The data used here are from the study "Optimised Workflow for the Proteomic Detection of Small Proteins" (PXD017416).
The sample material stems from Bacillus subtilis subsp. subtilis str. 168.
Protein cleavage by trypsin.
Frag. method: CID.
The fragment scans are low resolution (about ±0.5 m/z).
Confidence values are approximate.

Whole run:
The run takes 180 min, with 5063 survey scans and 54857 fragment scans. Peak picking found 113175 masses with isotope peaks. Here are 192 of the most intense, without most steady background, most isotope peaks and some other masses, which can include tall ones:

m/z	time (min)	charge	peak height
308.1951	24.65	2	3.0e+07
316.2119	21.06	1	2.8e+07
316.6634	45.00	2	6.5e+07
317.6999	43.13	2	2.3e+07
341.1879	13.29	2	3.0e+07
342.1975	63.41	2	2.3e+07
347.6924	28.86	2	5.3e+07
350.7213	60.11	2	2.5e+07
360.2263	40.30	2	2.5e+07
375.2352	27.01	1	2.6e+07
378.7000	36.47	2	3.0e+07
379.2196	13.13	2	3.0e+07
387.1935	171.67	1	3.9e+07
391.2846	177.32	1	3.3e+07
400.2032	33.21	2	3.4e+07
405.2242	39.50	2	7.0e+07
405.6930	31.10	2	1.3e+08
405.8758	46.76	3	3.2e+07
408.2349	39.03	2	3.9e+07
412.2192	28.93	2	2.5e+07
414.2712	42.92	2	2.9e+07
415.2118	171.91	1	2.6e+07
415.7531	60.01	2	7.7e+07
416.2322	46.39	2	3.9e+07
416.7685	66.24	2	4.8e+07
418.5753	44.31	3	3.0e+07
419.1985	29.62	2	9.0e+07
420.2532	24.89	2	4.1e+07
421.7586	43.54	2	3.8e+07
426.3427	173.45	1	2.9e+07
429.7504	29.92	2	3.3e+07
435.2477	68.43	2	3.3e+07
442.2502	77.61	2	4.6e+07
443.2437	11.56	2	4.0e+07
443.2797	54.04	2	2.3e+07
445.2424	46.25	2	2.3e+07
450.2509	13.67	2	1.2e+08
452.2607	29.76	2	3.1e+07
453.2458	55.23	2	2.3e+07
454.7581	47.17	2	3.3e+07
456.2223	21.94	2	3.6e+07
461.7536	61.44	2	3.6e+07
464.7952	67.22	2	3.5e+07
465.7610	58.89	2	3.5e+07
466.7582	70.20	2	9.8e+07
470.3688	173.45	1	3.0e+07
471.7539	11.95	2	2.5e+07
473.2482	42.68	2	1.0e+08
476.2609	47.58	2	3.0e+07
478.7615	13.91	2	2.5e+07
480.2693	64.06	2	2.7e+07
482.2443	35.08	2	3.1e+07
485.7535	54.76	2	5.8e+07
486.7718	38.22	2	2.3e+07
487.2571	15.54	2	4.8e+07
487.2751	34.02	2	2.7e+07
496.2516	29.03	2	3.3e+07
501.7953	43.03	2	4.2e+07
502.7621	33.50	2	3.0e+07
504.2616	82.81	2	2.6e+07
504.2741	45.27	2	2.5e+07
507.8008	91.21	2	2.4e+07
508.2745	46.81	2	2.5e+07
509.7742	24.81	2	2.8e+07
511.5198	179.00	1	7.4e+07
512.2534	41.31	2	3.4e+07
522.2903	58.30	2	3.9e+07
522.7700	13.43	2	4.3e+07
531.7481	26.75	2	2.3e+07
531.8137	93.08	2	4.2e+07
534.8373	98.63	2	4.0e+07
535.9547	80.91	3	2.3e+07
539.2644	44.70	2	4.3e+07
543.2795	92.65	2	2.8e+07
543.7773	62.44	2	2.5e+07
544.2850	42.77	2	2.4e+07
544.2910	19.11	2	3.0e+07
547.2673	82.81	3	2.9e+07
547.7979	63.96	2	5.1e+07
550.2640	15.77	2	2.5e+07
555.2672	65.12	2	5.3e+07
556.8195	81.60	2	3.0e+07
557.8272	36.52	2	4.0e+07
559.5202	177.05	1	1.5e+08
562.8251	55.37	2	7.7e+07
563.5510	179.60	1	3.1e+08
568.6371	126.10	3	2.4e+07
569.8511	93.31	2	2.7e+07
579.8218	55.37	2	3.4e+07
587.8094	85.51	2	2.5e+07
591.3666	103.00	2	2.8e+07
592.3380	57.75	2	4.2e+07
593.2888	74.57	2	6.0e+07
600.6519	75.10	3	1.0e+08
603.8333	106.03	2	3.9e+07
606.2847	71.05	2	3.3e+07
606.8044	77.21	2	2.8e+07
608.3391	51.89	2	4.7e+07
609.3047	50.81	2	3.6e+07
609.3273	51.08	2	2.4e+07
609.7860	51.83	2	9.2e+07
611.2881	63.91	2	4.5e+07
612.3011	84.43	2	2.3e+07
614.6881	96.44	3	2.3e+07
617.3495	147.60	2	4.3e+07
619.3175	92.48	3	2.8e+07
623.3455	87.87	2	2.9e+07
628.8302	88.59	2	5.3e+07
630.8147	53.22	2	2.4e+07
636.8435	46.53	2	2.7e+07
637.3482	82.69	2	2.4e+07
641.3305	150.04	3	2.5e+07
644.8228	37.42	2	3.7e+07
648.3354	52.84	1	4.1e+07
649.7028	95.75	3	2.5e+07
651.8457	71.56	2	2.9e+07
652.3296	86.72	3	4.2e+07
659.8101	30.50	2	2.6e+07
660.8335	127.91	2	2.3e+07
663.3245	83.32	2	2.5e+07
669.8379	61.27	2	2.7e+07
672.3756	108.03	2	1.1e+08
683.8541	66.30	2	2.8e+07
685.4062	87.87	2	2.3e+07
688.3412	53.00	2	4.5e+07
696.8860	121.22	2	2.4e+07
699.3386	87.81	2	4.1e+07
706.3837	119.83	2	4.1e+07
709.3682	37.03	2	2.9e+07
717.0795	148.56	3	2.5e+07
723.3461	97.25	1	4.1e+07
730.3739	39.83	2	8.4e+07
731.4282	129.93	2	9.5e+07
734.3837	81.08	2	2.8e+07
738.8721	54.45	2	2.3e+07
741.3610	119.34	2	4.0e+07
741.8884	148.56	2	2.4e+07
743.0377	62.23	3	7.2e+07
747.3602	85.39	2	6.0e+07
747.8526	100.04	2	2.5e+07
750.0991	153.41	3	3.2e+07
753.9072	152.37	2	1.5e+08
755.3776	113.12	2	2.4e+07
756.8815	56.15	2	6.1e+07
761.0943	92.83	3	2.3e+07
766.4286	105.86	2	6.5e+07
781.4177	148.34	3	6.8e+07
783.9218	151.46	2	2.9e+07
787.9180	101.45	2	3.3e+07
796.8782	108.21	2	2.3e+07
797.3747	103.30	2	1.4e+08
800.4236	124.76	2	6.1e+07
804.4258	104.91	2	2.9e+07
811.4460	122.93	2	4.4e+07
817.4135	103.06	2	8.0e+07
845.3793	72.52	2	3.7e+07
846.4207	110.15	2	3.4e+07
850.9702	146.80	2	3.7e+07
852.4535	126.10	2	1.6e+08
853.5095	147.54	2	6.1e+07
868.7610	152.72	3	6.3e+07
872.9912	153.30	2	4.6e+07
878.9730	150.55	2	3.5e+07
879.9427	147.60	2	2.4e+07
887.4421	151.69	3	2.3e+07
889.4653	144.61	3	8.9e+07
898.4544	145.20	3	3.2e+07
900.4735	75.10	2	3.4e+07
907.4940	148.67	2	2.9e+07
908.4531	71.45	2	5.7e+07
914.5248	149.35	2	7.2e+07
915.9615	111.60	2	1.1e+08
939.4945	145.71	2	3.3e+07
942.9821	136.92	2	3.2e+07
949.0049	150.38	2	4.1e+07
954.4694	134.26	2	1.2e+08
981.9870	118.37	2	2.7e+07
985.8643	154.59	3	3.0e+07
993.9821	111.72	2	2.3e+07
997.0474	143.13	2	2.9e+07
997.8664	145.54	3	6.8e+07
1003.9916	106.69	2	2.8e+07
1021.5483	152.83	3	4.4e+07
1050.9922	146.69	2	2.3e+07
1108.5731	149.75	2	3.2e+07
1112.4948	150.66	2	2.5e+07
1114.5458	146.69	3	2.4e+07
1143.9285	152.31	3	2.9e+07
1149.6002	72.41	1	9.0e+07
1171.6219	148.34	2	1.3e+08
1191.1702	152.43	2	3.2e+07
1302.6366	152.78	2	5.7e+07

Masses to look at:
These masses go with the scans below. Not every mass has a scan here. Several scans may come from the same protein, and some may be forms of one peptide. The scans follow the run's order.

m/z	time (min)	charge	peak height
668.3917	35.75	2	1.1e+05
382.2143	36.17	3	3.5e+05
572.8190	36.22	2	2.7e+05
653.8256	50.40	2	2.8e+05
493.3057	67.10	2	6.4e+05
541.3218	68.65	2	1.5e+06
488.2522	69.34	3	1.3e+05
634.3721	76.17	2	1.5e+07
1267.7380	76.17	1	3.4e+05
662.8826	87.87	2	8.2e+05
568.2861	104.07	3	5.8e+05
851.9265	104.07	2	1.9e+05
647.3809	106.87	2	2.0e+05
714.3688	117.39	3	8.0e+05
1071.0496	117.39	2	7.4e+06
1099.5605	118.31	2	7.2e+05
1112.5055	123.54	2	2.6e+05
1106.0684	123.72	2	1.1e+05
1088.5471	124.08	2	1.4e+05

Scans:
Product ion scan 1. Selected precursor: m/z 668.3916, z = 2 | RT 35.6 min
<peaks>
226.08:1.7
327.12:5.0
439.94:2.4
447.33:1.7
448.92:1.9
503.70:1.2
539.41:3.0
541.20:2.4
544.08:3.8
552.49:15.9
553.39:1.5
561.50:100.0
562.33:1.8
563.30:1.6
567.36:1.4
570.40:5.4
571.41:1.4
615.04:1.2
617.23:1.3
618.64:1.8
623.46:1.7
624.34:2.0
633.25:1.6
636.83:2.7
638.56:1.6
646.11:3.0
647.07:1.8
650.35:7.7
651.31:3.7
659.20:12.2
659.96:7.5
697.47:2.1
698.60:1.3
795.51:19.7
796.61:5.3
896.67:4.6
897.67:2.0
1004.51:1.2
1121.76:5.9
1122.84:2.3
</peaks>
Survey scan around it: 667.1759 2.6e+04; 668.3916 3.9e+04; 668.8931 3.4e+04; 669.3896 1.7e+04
What each peak is: {"570.40": "y5", "795.51": "y7 +PK", "896.67": "y8 +T", "1121.76": "y10 +PQ", "561.50": "y10^2", "541.20": "b5", "439.94": "y8-H2O^2", "552.49": "y5-H2O or y10-H2O^2", "659.20": "prec-H2O^2", "571.41": "y5 M+1", "796.61": "y7 M+1", "897.67": "y8 M+1", "1122.84": "y10 M+1"}
Candidate sequences: {"TLPQTPKPGLQR": "90%"}

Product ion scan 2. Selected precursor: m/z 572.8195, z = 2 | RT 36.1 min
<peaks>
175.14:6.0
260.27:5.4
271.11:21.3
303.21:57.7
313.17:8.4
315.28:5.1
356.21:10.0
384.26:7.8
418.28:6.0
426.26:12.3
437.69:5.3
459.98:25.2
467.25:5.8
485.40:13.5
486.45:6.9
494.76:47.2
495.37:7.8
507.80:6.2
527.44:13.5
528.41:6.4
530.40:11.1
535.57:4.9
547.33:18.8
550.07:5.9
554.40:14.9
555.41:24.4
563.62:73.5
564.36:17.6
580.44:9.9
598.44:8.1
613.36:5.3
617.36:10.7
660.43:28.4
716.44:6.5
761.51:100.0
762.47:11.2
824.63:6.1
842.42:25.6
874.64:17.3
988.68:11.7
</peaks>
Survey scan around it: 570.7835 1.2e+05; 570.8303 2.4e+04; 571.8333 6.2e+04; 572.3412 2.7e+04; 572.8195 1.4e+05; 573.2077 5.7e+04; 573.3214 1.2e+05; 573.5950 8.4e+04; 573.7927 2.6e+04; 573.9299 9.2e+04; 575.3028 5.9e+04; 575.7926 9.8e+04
What each peak is: {"175.14": "y1 +R", "303.21": "y2 +K", "418.28": "y3 +D", "547.33": "y4 +E", "660.43": "y5 +I", "761.51": "y6 +T", "874.64": "y7 +I", "437.69": "y7^2", "988.68": "y8 +N", "494.76": "y8^2", "271.11": "b3 +GVN", "384.26": "b4 +I", "485.40": "b5 +T", "598.44": "b6 +I", "842.42": "b8 +ED", "530.40": "y4-NH3", "535.57": "y9-H2O^2", "467.25": "b5-H2O", "580.44": "b6-H2O", "824.63": "b8-H2O", "356.21": "a4", "563.62": "prec-H2O^2", "762.47": "y6 M+1"}
Candidate sequences: {"GVNITIEDKR": "99%"}

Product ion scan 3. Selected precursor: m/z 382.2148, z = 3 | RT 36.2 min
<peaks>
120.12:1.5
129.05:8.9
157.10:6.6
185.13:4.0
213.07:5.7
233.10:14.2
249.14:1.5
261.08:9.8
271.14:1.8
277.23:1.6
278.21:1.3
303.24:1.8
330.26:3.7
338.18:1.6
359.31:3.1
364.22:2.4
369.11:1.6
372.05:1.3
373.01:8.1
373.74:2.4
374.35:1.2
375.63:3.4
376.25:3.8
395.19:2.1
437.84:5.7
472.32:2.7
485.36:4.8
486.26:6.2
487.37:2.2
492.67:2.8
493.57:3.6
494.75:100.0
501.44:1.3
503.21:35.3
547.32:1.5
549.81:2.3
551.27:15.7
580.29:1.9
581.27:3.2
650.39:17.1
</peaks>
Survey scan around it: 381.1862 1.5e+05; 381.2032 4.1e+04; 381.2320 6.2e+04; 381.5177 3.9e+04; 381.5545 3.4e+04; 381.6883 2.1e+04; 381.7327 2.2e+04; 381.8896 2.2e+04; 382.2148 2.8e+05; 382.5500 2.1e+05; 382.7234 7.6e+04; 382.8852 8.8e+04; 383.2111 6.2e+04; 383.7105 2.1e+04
The same neutral mass as scan 2, in a different charge state and at about the same time. The peaks in common include that scan's b5, y7^2 and y8^2.
What each peak is: {"437.84": "y7^2", "494.75": "y8^2 +N", "485.36": "b5", "364.22": "b7^2 +IE", "373.01": "y6-NH3^2", "129.05": "a2"}
Candidate sequences: {"GVNITIEDKR": "98%"}

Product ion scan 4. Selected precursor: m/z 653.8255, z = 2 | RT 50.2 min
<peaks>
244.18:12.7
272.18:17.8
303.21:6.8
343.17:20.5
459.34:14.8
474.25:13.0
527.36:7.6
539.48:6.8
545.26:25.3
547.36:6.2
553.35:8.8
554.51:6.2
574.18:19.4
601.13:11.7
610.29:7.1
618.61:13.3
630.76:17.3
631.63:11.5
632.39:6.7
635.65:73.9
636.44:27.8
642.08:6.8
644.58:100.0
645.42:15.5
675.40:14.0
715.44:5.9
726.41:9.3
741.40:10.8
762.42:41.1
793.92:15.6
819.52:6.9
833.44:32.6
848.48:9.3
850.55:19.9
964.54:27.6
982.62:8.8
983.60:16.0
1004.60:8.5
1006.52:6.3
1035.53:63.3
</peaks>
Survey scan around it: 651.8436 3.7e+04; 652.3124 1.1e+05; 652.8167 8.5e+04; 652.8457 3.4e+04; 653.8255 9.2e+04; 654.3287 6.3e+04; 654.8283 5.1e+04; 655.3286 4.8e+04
What each peak is: {"303.21": "y2 +QR", "459.34": "y4 +GV", "675.40": "y6 +TD", "762.42": "y7 +S", "833.44": "y8 +A", "964.54": "y9 +M", "1035.53": "y10 +A", "272.18": "b2 +[Carbamidomethyl]-TI", "343.17": "b3 +A", "474.25": "b4 +M", "545.26": "b5 +A", "632.39": "b6 +S", "848.48": "b8 +TD", "1004.60": "b10 +GV", "527.36": "b5-H2O", "715.44": "b7-H2O", "244.18": "a2", "644.58": "prec-H2O^2"}
Candidate sequences: {"[Carbamidomethyl]-TIAMASTDGVQR": "65%", "other": "35%"}

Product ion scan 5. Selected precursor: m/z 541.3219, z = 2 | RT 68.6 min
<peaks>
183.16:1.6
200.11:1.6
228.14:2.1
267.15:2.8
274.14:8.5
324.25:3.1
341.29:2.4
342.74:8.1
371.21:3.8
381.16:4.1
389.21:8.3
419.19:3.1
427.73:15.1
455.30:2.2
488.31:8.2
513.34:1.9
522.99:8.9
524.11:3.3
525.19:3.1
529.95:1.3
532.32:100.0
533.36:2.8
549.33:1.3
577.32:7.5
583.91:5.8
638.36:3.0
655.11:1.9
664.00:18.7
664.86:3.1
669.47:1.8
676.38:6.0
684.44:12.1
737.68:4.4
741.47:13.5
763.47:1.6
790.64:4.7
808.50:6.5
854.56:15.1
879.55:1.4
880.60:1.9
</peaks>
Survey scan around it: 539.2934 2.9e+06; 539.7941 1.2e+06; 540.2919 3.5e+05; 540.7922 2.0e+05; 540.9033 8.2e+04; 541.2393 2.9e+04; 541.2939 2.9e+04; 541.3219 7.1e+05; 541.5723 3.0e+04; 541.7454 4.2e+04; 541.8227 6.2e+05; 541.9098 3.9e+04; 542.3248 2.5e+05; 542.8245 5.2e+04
What each peak is: {"274.14": "y2 +VR", "389.21": "y3 +D", "488.31": "y4 +V", "684.44": "y6 +PV", "342.74": "y6^2", "741.47": "y7 +G", "854.56": "y8 +L", "427.73": "y8^2", "228.14": "b2 +QV", "341.29": "b3 +L", "808.50": "b8", "324.25": "b3-NH3", "381.16": "b4-NH3", "577.32": "b6-NH3", "676.38": "b7-NH3", "532.32": "prec-H2O^2"}
Candidate sequences: {"QVLGPVVDVR": "99%"}

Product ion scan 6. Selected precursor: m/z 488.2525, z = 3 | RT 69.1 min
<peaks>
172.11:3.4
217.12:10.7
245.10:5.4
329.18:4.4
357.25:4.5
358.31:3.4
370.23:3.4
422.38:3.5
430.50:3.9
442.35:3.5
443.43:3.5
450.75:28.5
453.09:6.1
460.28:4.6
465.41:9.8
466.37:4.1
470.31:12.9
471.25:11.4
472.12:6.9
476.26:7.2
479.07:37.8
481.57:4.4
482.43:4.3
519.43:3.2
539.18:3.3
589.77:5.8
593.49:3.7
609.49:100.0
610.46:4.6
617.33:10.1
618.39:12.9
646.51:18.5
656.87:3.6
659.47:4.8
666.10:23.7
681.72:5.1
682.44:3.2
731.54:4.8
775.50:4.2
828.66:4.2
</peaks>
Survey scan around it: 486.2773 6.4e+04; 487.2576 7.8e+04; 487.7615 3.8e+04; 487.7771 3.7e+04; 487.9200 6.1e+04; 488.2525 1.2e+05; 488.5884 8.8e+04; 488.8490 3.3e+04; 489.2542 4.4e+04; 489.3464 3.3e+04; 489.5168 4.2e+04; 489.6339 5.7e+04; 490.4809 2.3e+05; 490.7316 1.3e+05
What each peak is: no assignments
Candidate sequences: unassigned

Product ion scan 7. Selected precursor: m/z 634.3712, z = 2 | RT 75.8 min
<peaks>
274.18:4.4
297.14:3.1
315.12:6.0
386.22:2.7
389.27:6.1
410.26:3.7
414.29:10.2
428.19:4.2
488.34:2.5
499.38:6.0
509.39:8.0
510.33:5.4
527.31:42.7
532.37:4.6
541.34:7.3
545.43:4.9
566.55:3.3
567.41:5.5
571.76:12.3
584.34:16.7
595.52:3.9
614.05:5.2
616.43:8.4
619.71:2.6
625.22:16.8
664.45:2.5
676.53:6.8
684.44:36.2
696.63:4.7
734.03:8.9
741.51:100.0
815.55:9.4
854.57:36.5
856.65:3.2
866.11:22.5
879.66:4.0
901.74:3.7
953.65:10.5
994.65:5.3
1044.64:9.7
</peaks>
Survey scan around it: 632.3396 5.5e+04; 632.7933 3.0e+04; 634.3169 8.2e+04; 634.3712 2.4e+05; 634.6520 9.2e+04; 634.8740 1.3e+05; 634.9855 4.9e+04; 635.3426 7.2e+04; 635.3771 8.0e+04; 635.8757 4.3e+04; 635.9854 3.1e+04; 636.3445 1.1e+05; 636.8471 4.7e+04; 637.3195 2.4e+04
Relative to scan 5, this peptide measures about 186.10 Da heavier. Shared peaks include scan 5's y2, y3, y4, y6, y7 and y8. Moved by the same mass: that scan's b2 to 414.29 (b4 here), b3 to 527.31 (b5 here), b8 to 994.65 (b10 here).
What each peak is: {"274.18": "y2 +VR", "389.27": "y3 +D", "488.34": "y4 +V", "684.44": "y6 +PV", "741.51": "y7 +G", "854.57": "y8 +L", "953.65": "y9 +V", "541.34": "y10^2 +Q", "315.12": "b3 +VSQ", "414.29": "b4 +V", "527.31": "b5 +L", "584.34": "b6 +G", "879.66": "b9 +PVV", "994.65": "b10 +D", "297.14": "b3-H2O", "509.39": "b5-H2O", "567.41": "b6-NH3", "664.45": "b7-NH3", "386.22": "a4", "499.38": "a5", "625.22": "prec-H2O^2"}
Candidate sequences: {"VSQVLGPVVDVR": "99%"}

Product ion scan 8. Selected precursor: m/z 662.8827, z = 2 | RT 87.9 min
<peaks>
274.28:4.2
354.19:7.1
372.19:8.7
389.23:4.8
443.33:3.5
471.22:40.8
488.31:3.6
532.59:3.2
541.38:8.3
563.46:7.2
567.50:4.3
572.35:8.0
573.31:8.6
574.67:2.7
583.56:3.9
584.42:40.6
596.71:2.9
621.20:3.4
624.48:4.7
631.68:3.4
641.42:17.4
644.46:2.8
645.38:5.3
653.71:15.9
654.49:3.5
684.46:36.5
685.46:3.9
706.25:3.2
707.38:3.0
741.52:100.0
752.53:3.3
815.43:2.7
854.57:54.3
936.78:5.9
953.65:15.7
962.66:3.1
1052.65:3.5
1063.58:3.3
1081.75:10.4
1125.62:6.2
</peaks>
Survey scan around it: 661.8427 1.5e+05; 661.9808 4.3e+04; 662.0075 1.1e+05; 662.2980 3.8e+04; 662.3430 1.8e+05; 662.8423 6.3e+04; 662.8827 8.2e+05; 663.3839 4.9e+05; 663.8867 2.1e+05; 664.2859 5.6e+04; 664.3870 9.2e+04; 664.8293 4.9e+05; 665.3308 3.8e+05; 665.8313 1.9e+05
Relative to scan 7, the neutral mass is about 57.02 Da heavier. Recurring here: scan 7's y2, y3, y4, y6, y7, y8, y9 and y10^2. Moved by the same mass: that scan's b3 to 372.19, b4 to 471.22, b5 to 584.42, b6 to 641.42.
What each peak is: {"274.28": "y2 +VR", "389.23": "y3 +D", "488.31": "y4 +V", "684.46": "y6 +PV", "741.52": "y7 +G", "854.57": "y8 +L", "953.65": "y9 +V", "1081.75": "y10 +Q", "541.38": "y10^2", "372.19": "b3 +[Carbamidomethyl]-VSQ", "471.22": "b4 +V", "584.42": "b5 +L", "641.42": "b6 +G", "354.19": "b3-H2O", "567.50": "b5-NH3", "624.48": "b6-NH3", "443.33": "a4", "653.71": "prec-H2O^2", "685.46": "y6 M+1"}
Candidate sequences: {"[Carbamidomethyl]-VSQVLGPVVDVR": "70%", "other": "30%"}

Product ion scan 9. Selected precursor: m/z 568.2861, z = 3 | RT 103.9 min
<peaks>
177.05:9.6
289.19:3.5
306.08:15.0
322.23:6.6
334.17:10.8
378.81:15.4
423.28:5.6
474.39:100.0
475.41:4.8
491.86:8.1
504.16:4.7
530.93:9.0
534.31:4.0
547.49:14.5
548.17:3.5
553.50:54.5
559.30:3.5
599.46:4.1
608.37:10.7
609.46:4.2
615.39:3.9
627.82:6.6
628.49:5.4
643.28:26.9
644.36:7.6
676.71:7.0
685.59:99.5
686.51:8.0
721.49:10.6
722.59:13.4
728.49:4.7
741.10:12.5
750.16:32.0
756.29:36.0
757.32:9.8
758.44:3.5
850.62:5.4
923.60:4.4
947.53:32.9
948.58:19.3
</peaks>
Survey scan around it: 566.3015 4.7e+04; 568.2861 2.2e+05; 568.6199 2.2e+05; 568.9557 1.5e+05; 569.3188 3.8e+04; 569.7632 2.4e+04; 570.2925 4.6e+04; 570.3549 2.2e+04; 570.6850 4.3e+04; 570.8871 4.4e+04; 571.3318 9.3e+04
What each peak is: {"608.37": "y5", "721.49": "y6 +I", "850.62": "y7 +E", "947.53": "y8 +P", "474.39": "y8^2", "530.93": "y9^2 +L", "599.46": "y10^2 +H", "627.82": "y11^2 +G", "685.59": "y12^2 +D", "750.16": "y13^2 +E", "334.17": "b2 +[Carbamidomethyl]-FE", "643.28": "b5 +DGH", "322.23": "b5^2", "756.29": "b6 +L", "378.81": "b6^2", "491.86": "b8^2 +PE", "548.17": "b9^2 +I", "722.59": "b12^2 +YNA", "741.10": "y13-H2O^2", "177.05": "a1", "306.08": "a2", "609.46": "y5 M+1", "644.36": "b5 M+1", "757.32": "b6 M+1", "948.58": "y8 M+1"}
Candidate sequences: {"[Carbamidomethyl]-FEDGHLPEIYNAIK": "85%", "other": "15%"}

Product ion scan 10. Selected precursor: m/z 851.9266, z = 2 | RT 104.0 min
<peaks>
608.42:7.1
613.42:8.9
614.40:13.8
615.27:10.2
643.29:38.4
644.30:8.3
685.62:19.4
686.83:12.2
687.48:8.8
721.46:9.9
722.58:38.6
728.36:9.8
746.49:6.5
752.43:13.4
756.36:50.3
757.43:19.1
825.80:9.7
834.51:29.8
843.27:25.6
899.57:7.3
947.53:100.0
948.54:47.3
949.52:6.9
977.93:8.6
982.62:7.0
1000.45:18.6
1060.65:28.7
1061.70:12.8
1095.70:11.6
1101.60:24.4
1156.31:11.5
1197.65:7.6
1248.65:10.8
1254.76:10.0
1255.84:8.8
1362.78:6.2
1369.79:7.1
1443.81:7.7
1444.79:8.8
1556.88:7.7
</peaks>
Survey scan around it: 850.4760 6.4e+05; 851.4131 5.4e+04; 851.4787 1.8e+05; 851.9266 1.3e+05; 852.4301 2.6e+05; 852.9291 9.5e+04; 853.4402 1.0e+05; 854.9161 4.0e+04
The same neutral mass as scan 9, at another charge and at about the same time. Shared peaks include that scan's b5, b6, b12^2, y5, y6, y8 and y12^2.
What each peak is: {"608.42": "y5", "721.46": "y6 +I", "947.53": "y8 +PE", "1060.65": "y9 +L", "1197.65": "y10 +H", "1254.76": "y11 +G", "1369.79": "y12 +D", "685.62": "y12^2", "643.29": "b5", "756.36": "b6 +L", "982.62": "b8 +PE", "1443.81": "b12", "722.58": "b12^2", "1556.88": "b13 +I", "728.36": "a6", "843.27": "prec-H2O^2", "644.30": "b5 M+1", "757.43": "b6 M+1", "948.54": "y8 M+1", "1061.70": "y9 M+1", "1255.84": "y11 M+1"}
Candidate sequences: {"[Carbamidomethyl]-FEDGHLPEIYNAIK": "70%", "other": "30%"}

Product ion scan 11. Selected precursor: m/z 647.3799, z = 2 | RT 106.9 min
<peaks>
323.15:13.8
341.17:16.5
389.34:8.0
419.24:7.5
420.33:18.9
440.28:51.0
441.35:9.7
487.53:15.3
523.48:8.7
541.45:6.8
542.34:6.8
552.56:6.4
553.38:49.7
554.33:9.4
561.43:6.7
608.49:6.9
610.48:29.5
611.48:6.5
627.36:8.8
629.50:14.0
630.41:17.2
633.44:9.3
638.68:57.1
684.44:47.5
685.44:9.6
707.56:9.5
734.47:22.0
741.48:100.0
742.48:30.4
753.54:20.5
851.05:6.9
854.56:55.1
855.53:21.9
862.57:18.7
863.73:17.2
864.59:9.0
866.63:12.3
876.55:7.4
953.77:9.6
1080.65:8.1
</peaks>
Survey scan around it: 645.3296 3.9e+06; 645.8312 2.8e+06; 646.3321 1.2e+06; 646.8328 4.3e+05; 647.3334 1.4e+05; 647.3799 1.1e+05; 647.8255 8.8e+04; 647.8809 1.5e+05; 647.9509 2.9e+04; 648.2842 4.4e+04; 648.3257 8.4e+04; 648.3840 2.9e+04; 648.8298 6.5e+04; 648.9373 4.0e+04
Relative to scan 7, this peptide measures about 26.02 Da heavier. The peaks in common include that scan's y3, y6, y7, y8, y9 and y10^2. Shifted by that mass: that scan's b3 to 341.17, b4 to 440.28, b5 to 553.38, b6 to 610.48.
What each peak is: {"389.34": "y3 +DVR", "684.44": "y6 +PVV", "741.48": "y7 +G", "854.56": "y8 +L", "953.77": "y9 +V", "541.45": "y10^2 +Q", "341.17": "b3 +[Delta:H(2)C(2)]-VSQ", "440.28": "b4 +V", "553.38": "b5 +L", "610.48": "b6 +G", "707.56": "b7 +P", "323.15": "b3-H2O", "638.68": "prec-H2O^2", "441.35": "b4 M+1", "554.33": "b5 M+1", "611.48": "b6 M+1", "685.44": "y6 M+1", "742.48": "y7 M+1", "855.53": "y8 M+1"}
Candidate sequences: {"[Delta:H(2)C(2)]-VSQVLGPVVDVR": "85%", "other": "15%"}

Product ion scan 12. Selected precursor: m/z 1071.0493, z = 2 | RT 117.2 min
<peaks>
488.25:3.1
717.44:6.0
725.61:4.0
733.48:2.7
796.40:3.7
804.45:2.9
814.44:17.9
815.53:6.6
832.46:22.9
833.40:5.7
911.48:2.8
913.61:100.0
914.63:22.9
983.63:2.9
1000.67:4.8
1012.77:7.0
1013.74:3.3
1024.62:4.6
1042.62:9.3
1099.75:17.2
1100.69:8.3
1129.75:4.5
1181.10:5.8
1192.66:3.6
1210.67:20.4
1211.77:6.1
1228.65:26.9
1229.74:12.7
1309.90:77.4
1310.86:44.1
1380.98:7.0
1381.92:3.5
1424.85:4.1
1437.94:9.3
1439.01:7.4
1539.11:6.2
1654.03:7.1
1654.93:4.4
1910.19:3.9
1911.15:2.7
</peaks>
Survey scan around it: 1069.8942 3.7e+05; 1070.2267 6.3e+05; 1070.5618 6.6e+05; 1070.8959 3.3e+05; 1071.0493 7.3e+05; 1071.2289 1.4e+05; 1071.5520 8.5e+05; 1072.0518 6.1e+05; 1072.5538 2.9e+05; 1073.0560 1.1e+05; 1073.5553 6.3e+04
What each peak is: {"717.44": "y7", "913.61": "y9 +PV", "1012.77": "y10 +V", "1099.75": "y11 +S", "1309.90": "y13 +PI", "1380.98": "y14 +A", "1437.94": "y15 +G", "1539.11": "y16 +T", "1654.03": "y17 +D", "488.25": "b5", "832.46": "b9", "1042.62": "b11 +PI", "1129.75": "b12 +S", "1228.65": "b13 +V", "1424.85": "b15 +PV", "1910.19": "b20", "814.44": "b9-H2O", "911.48": "b10-H2O", "1024.62": "b11-H2O", "1210.67": "b13-H2O", "733.48": "a8", "804.45": "a9", "815.53": "b9-H2O M+1", "833.40": "b9 M+1", "914.63": "y9 M+1", "1013.74": "y10 M+1", "1100.69": "y11 M+1", "1211.77": "b13-H2O M+1", "1229.74": "b13 M+1", "1310.86": "y13 M+1", "1381.92": "y14 M+1", "1439.01": "y15 M+1", "1654.93": "y17 M+1", "1911.15": "b20 M+1"}
Candidate sequences: {"GMEAVDTGAPISVPVGDVTLGR": "90%"}

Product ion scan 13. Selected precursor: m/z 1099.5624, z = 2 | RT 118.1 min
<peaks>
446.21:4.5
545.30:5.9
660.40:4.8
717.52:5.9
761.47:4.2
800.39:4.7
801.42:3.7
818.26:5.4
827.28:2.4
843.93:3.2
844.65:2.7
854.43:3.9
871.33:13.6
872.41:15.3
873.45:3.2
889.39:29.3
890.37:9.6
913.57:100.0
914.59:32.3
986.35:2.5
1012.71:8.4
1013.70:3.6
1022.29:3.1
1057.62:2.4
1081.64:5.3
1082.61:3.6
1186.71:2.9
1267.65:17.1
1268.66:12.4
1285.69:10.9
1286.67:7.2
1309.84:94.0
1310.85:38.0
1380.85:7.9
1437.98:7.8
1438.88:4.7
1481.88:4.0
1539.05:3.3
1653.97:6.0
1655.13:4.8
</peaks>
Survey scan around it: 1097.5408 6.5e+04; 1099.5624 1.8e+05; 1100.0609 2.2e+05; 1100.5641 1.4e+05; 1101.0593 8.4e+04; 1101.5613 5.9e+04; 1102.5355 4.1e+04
What each peak is: {"717.52": "y7", "913.57": "y9 +PV", "1012.71": "y10 +V", "1309.84": "y13 +PIS", "1380.85": "y14 +A", "1437.98": "y15 +G", "1539.05": "y16 +T", "446.21": "b4", "761.47": "b7 +VDT", "818.26": "b8 +G", "889.39": "b9 +A", "986.35": "b10 +P", "1186.71": "b12 +IS", "1285.69": "b13 +V", "1481.88": "b15 +PV", "800.39": "b8-H2O", "871.33": "b9-H2O", "872.41": "b9-NH3", "1267.65": "b13-H2O", "873.45": "b9-NH3 M+1", "890.37": "b9 M+1", "914.59": "y9 M+1", "1013.70": "y10 M+1", "1268.66": "b13-H2O M+1", "1286.67": "b13 M+1", "1310.85": "y13 M+1", "1438.88": "y15 M+1"}
Candidate sequences: {"[Carbamidomethyl]-GMEAVDTGAPISVPVGDVTLGR": "45%", "GME[Carbamidomethyl]AVDTGAPISVPVGDVTLGR": "10%", "GM[Carbamidomethyl]EAVDTGAPISVPVGDVTLGR": "5%", "other": "40%"}

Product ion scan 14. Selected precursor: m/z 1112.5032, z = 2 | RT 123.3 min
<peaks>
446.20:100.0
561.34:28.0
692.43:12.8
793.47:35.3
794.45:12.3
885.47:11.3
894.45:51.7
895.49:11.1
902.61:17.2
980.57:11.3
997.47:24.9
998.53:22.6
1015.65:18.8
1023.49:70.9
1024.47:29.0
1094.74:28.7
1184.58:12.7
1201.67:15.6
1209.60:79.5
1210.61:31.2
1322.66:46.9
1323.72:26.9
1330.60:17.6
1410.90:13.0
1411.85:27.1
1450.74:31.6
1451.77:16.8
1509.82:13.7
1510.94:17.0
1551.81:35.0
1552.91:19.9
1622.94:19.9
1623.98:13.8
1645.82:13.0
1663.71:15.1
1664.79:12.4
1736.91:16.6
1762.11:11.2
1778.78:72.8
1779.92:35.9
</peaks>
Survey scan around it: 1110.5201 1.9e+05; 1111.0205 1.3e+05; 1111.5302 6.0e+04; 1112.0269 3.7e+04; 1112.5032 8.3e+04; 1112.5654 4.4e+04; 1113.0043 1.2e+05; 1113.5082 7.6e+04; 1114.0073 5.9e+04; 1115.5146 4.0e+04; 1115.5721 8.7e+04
What each peak is: {"446.20": "y4", "561.34": "y5 +D", "692.43": "y6 +M", "793.47": "y7 +T", "894.45": "y8 +T", "1023.49": "y9 +E", "1209.60": "y10 +W", "1322.66": "y11 +L", "1450.74": "y12 +Q", "1551.81": "y13 +T", "1622.94": "y14 +A", "1736.91": "y15 +N", "902.61": "b9", "1015.65": "b10 +L", "1201.67": "b11 +W", "1330.60": "b12 +E", "1663.71": "b15 +TTM", "1778.78": "b16 +D", "885.47": "b9-NH3", "997.47": "b10-H2O", "1184.58": "b11-NH3", "1645.82": "b15-H2O", "794.45": "y7 M+1", "895.49": "y8 M+1", "1024.47": "y9 M+1", "1210.61": "y10 M+1", "1323.72": "y11 M+1", "1451.77": "y12 M+1", "1552.91": "y13 M+1", "1623.98": "y14 M+1", "1664.79": "b15 M+1", "1779.92": "b16 M+1"}
Candidate sequences: {"GLGEMNATQLWETTMDPSSR": "99%"}

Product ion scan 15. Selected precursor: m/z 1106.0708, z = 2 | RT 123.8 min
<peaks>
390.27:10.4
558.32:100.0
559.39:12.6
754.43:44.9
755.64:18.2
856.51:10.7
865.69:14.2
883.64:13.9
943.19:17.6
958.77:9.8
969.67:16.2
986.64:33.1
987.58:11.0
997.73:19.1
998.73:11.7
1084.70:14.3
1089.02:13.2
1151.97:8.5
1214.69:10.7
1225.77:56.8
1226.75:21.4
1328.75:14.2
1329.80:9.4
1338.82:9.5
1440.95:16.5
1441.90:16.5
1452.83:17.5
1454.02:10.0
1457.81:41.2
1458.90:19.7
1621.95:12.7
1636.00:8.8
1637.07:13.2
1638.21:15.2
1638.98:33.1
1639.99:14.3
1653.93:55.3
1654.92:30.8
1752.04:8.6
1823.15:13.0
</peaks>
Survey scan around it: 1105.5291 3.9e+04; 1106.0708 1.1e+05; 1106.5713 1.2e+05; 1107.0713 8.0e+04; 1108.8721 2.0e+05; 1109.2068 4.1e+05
What each peak is: {"390.27": "y3 +D[Carbamidomethyl]AK", "558.32": "y5 +PA", "754.43": "y7 +PV", "883.64": "y8 +E", "997.73": "y9 +N", "1225.77": "y11 +DL", "1338.82": "y12 +I", "1452.83": "y13 +N", "1638.98": "y15 +GE", "1752.04": "y16 +L", "986.64": "b9", "1214.69": "b11 +DL", "1328.75": "b12 +N", "1457.81": "b13 +E", "1653.93": "b15 +PV", "1621.95": "y15-NH3", "856.51": "b8-NH3", "969.67": "b9-NH3", "1084.70": "b10-NH3", "1636.00": "b15-H2O", "958.77": "a9", "559.39": "y5 M+1", "987.58": "b9 M+1", "998.73": "y9 M+1", "1226.75": "y11 M+1", "1329.80": "b12 M+1", "1454.02": "y13 M+1", "1458.90": "b13 M+1", "1639.99": "y15 M+1", "1654.92": "b15 M+1"}
Candidate sequences: {"VFNVLGENIDLNEPVPAD[Carbamidomethyl]AK": "65%", "VFNVLGENIDLNEPVPADAK[Carbamidomethyl]": "5%", "other": "30%"}

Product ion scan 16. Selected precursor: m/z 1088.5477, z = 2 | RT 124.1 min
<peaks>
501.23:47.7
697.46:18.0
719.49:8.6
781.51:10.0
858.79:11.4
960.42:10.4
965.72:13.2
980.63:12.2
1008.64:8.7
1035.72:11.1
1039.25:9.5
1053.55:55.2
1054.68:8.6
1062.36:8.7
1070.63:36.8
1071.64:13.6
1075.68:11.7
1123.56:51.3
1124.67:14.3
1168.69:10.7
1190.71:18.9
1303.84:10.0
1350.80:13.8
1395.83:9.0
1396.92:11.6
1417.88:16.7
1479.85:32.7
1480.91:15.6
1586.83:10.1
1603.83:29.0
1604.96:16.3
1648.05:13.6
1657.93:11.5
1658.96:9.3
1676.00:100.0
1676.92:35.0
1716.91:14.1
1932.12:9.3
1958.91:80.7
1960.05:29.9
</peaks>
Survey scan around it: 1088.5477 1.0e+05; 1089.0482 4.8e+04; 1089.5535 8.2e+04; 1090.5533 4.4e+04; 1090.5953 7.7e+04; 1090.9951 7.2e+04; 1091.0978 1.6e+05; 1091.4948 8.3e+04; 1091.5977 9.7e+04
What each peak is: {"501.23": "y5", "697.46": "y7 +PV", "1053.55": "y10 +LNE", "1168.69": "y11 +D", "1395.83": "y13 +NI", "1603.83": "y15 +GE[Cation:Na]", "1716.91": "y16 +L", "965.72": "y18^2 +NV", "1039.25": "y19^2 +F", "781.51": "b7", "1008.64": "b9 +NI", "1123.56": "b10 +D", "1350.80": "b12 +LN", "1479.85": "b13 +E", "1676.00": "b15 +PV", "1958.91": "b18 +PAD", "1035.72": "y10-H2O", "1586.83": "y15-NH3", "1657.93": "b15-H2O", "980.63": "a9", "1054.68": "y10 M+1", "1124.67": "b10 M+1", "1480.91": "b13 M+1", "1604.96": "y15 M+1", "1676.92": "b15 M+1", "1960.05": "b18 M+1"}
Candidate sequences: {"VFNVLGENIDLNEPVPADAK, carrying a sodium ion in place of a proton (+21.982 Da) at an undetermined site": "90%"}

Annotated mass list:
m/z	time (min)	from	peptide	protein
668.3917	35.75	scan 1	TLPQTPKPGLQR	gyrB
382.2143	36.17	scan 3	GVNITIEDKR	gyrB
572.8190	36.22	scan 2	GVNITIEDKR	gyrB
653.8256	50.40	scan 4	[Carbamidomethyl]-TIAMASTDGVQR (uncertain)	atpD, if the peptide is right
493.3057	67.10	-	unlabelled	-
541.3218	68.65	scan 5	QVLGPVVDVR	atpD
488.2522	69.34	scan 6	unlabelled	-
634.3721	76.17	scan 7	VSQVLGPVVDVR	atpD
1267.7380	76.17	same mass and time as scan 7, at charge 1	VSQVLGPVVDVR	atpD
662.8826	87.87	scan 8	[Carbamidomethyl]-VSQVLGPVVDVR (uncertain)	atpD, if the peptide is right
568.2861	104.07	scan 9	[Carbamidomethyl]-FEDGHLPEIYNAIK	atpD
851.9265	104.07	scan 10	[Carbamidomethyl]-FEDGHLPEIYNAIK (uncertain)	atpD, if the peptide is right
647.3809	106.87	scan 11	[Delta:H(2)C(2)]-VSQVLGPVVDVR	atpD
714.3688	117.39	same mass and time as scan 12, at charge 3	GMEAVDTGAPISVPVGDVTLGR	atpD
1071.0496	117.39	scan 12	GMEAVDTGAPISVPVGDVTLGR	atpD
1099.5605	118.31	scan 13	[Carbamidomethyl]-GMEAVDTGAPISVPVGDVTLGR (only a guess)	atpD, if the peptide is right
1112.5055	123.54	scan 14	GLGEMNATQLWETTMDPSSR	gyrB
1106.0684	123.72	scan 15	VFNVLGENIDLNEPVPAD[Carbamidomethyl]AK (uncertain)	atpD, if the peptide is right
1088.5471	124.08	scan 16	VFNVLGENIDLNEPVPADAK with a sodium ion in place of a proton (+21.982 Da) (unlocalised)	atpD

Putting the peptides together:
- Scans 1, 2, 3 and 14: 3 peptides of DNA gyrase subunit B (gyrB, P05652). These scans cover residues 202-211, 561-572 and 575-594 of its 638 residues.
- Scans 5, 7, 9, 11, 12 and 16: 5 peptides of ATP synthase subunit beta (atpD, P37809). These scans cover residues 6-31 and 73-114 of its 473 residues. Scans 4, 8, 10, 13 and 15 may belong here too.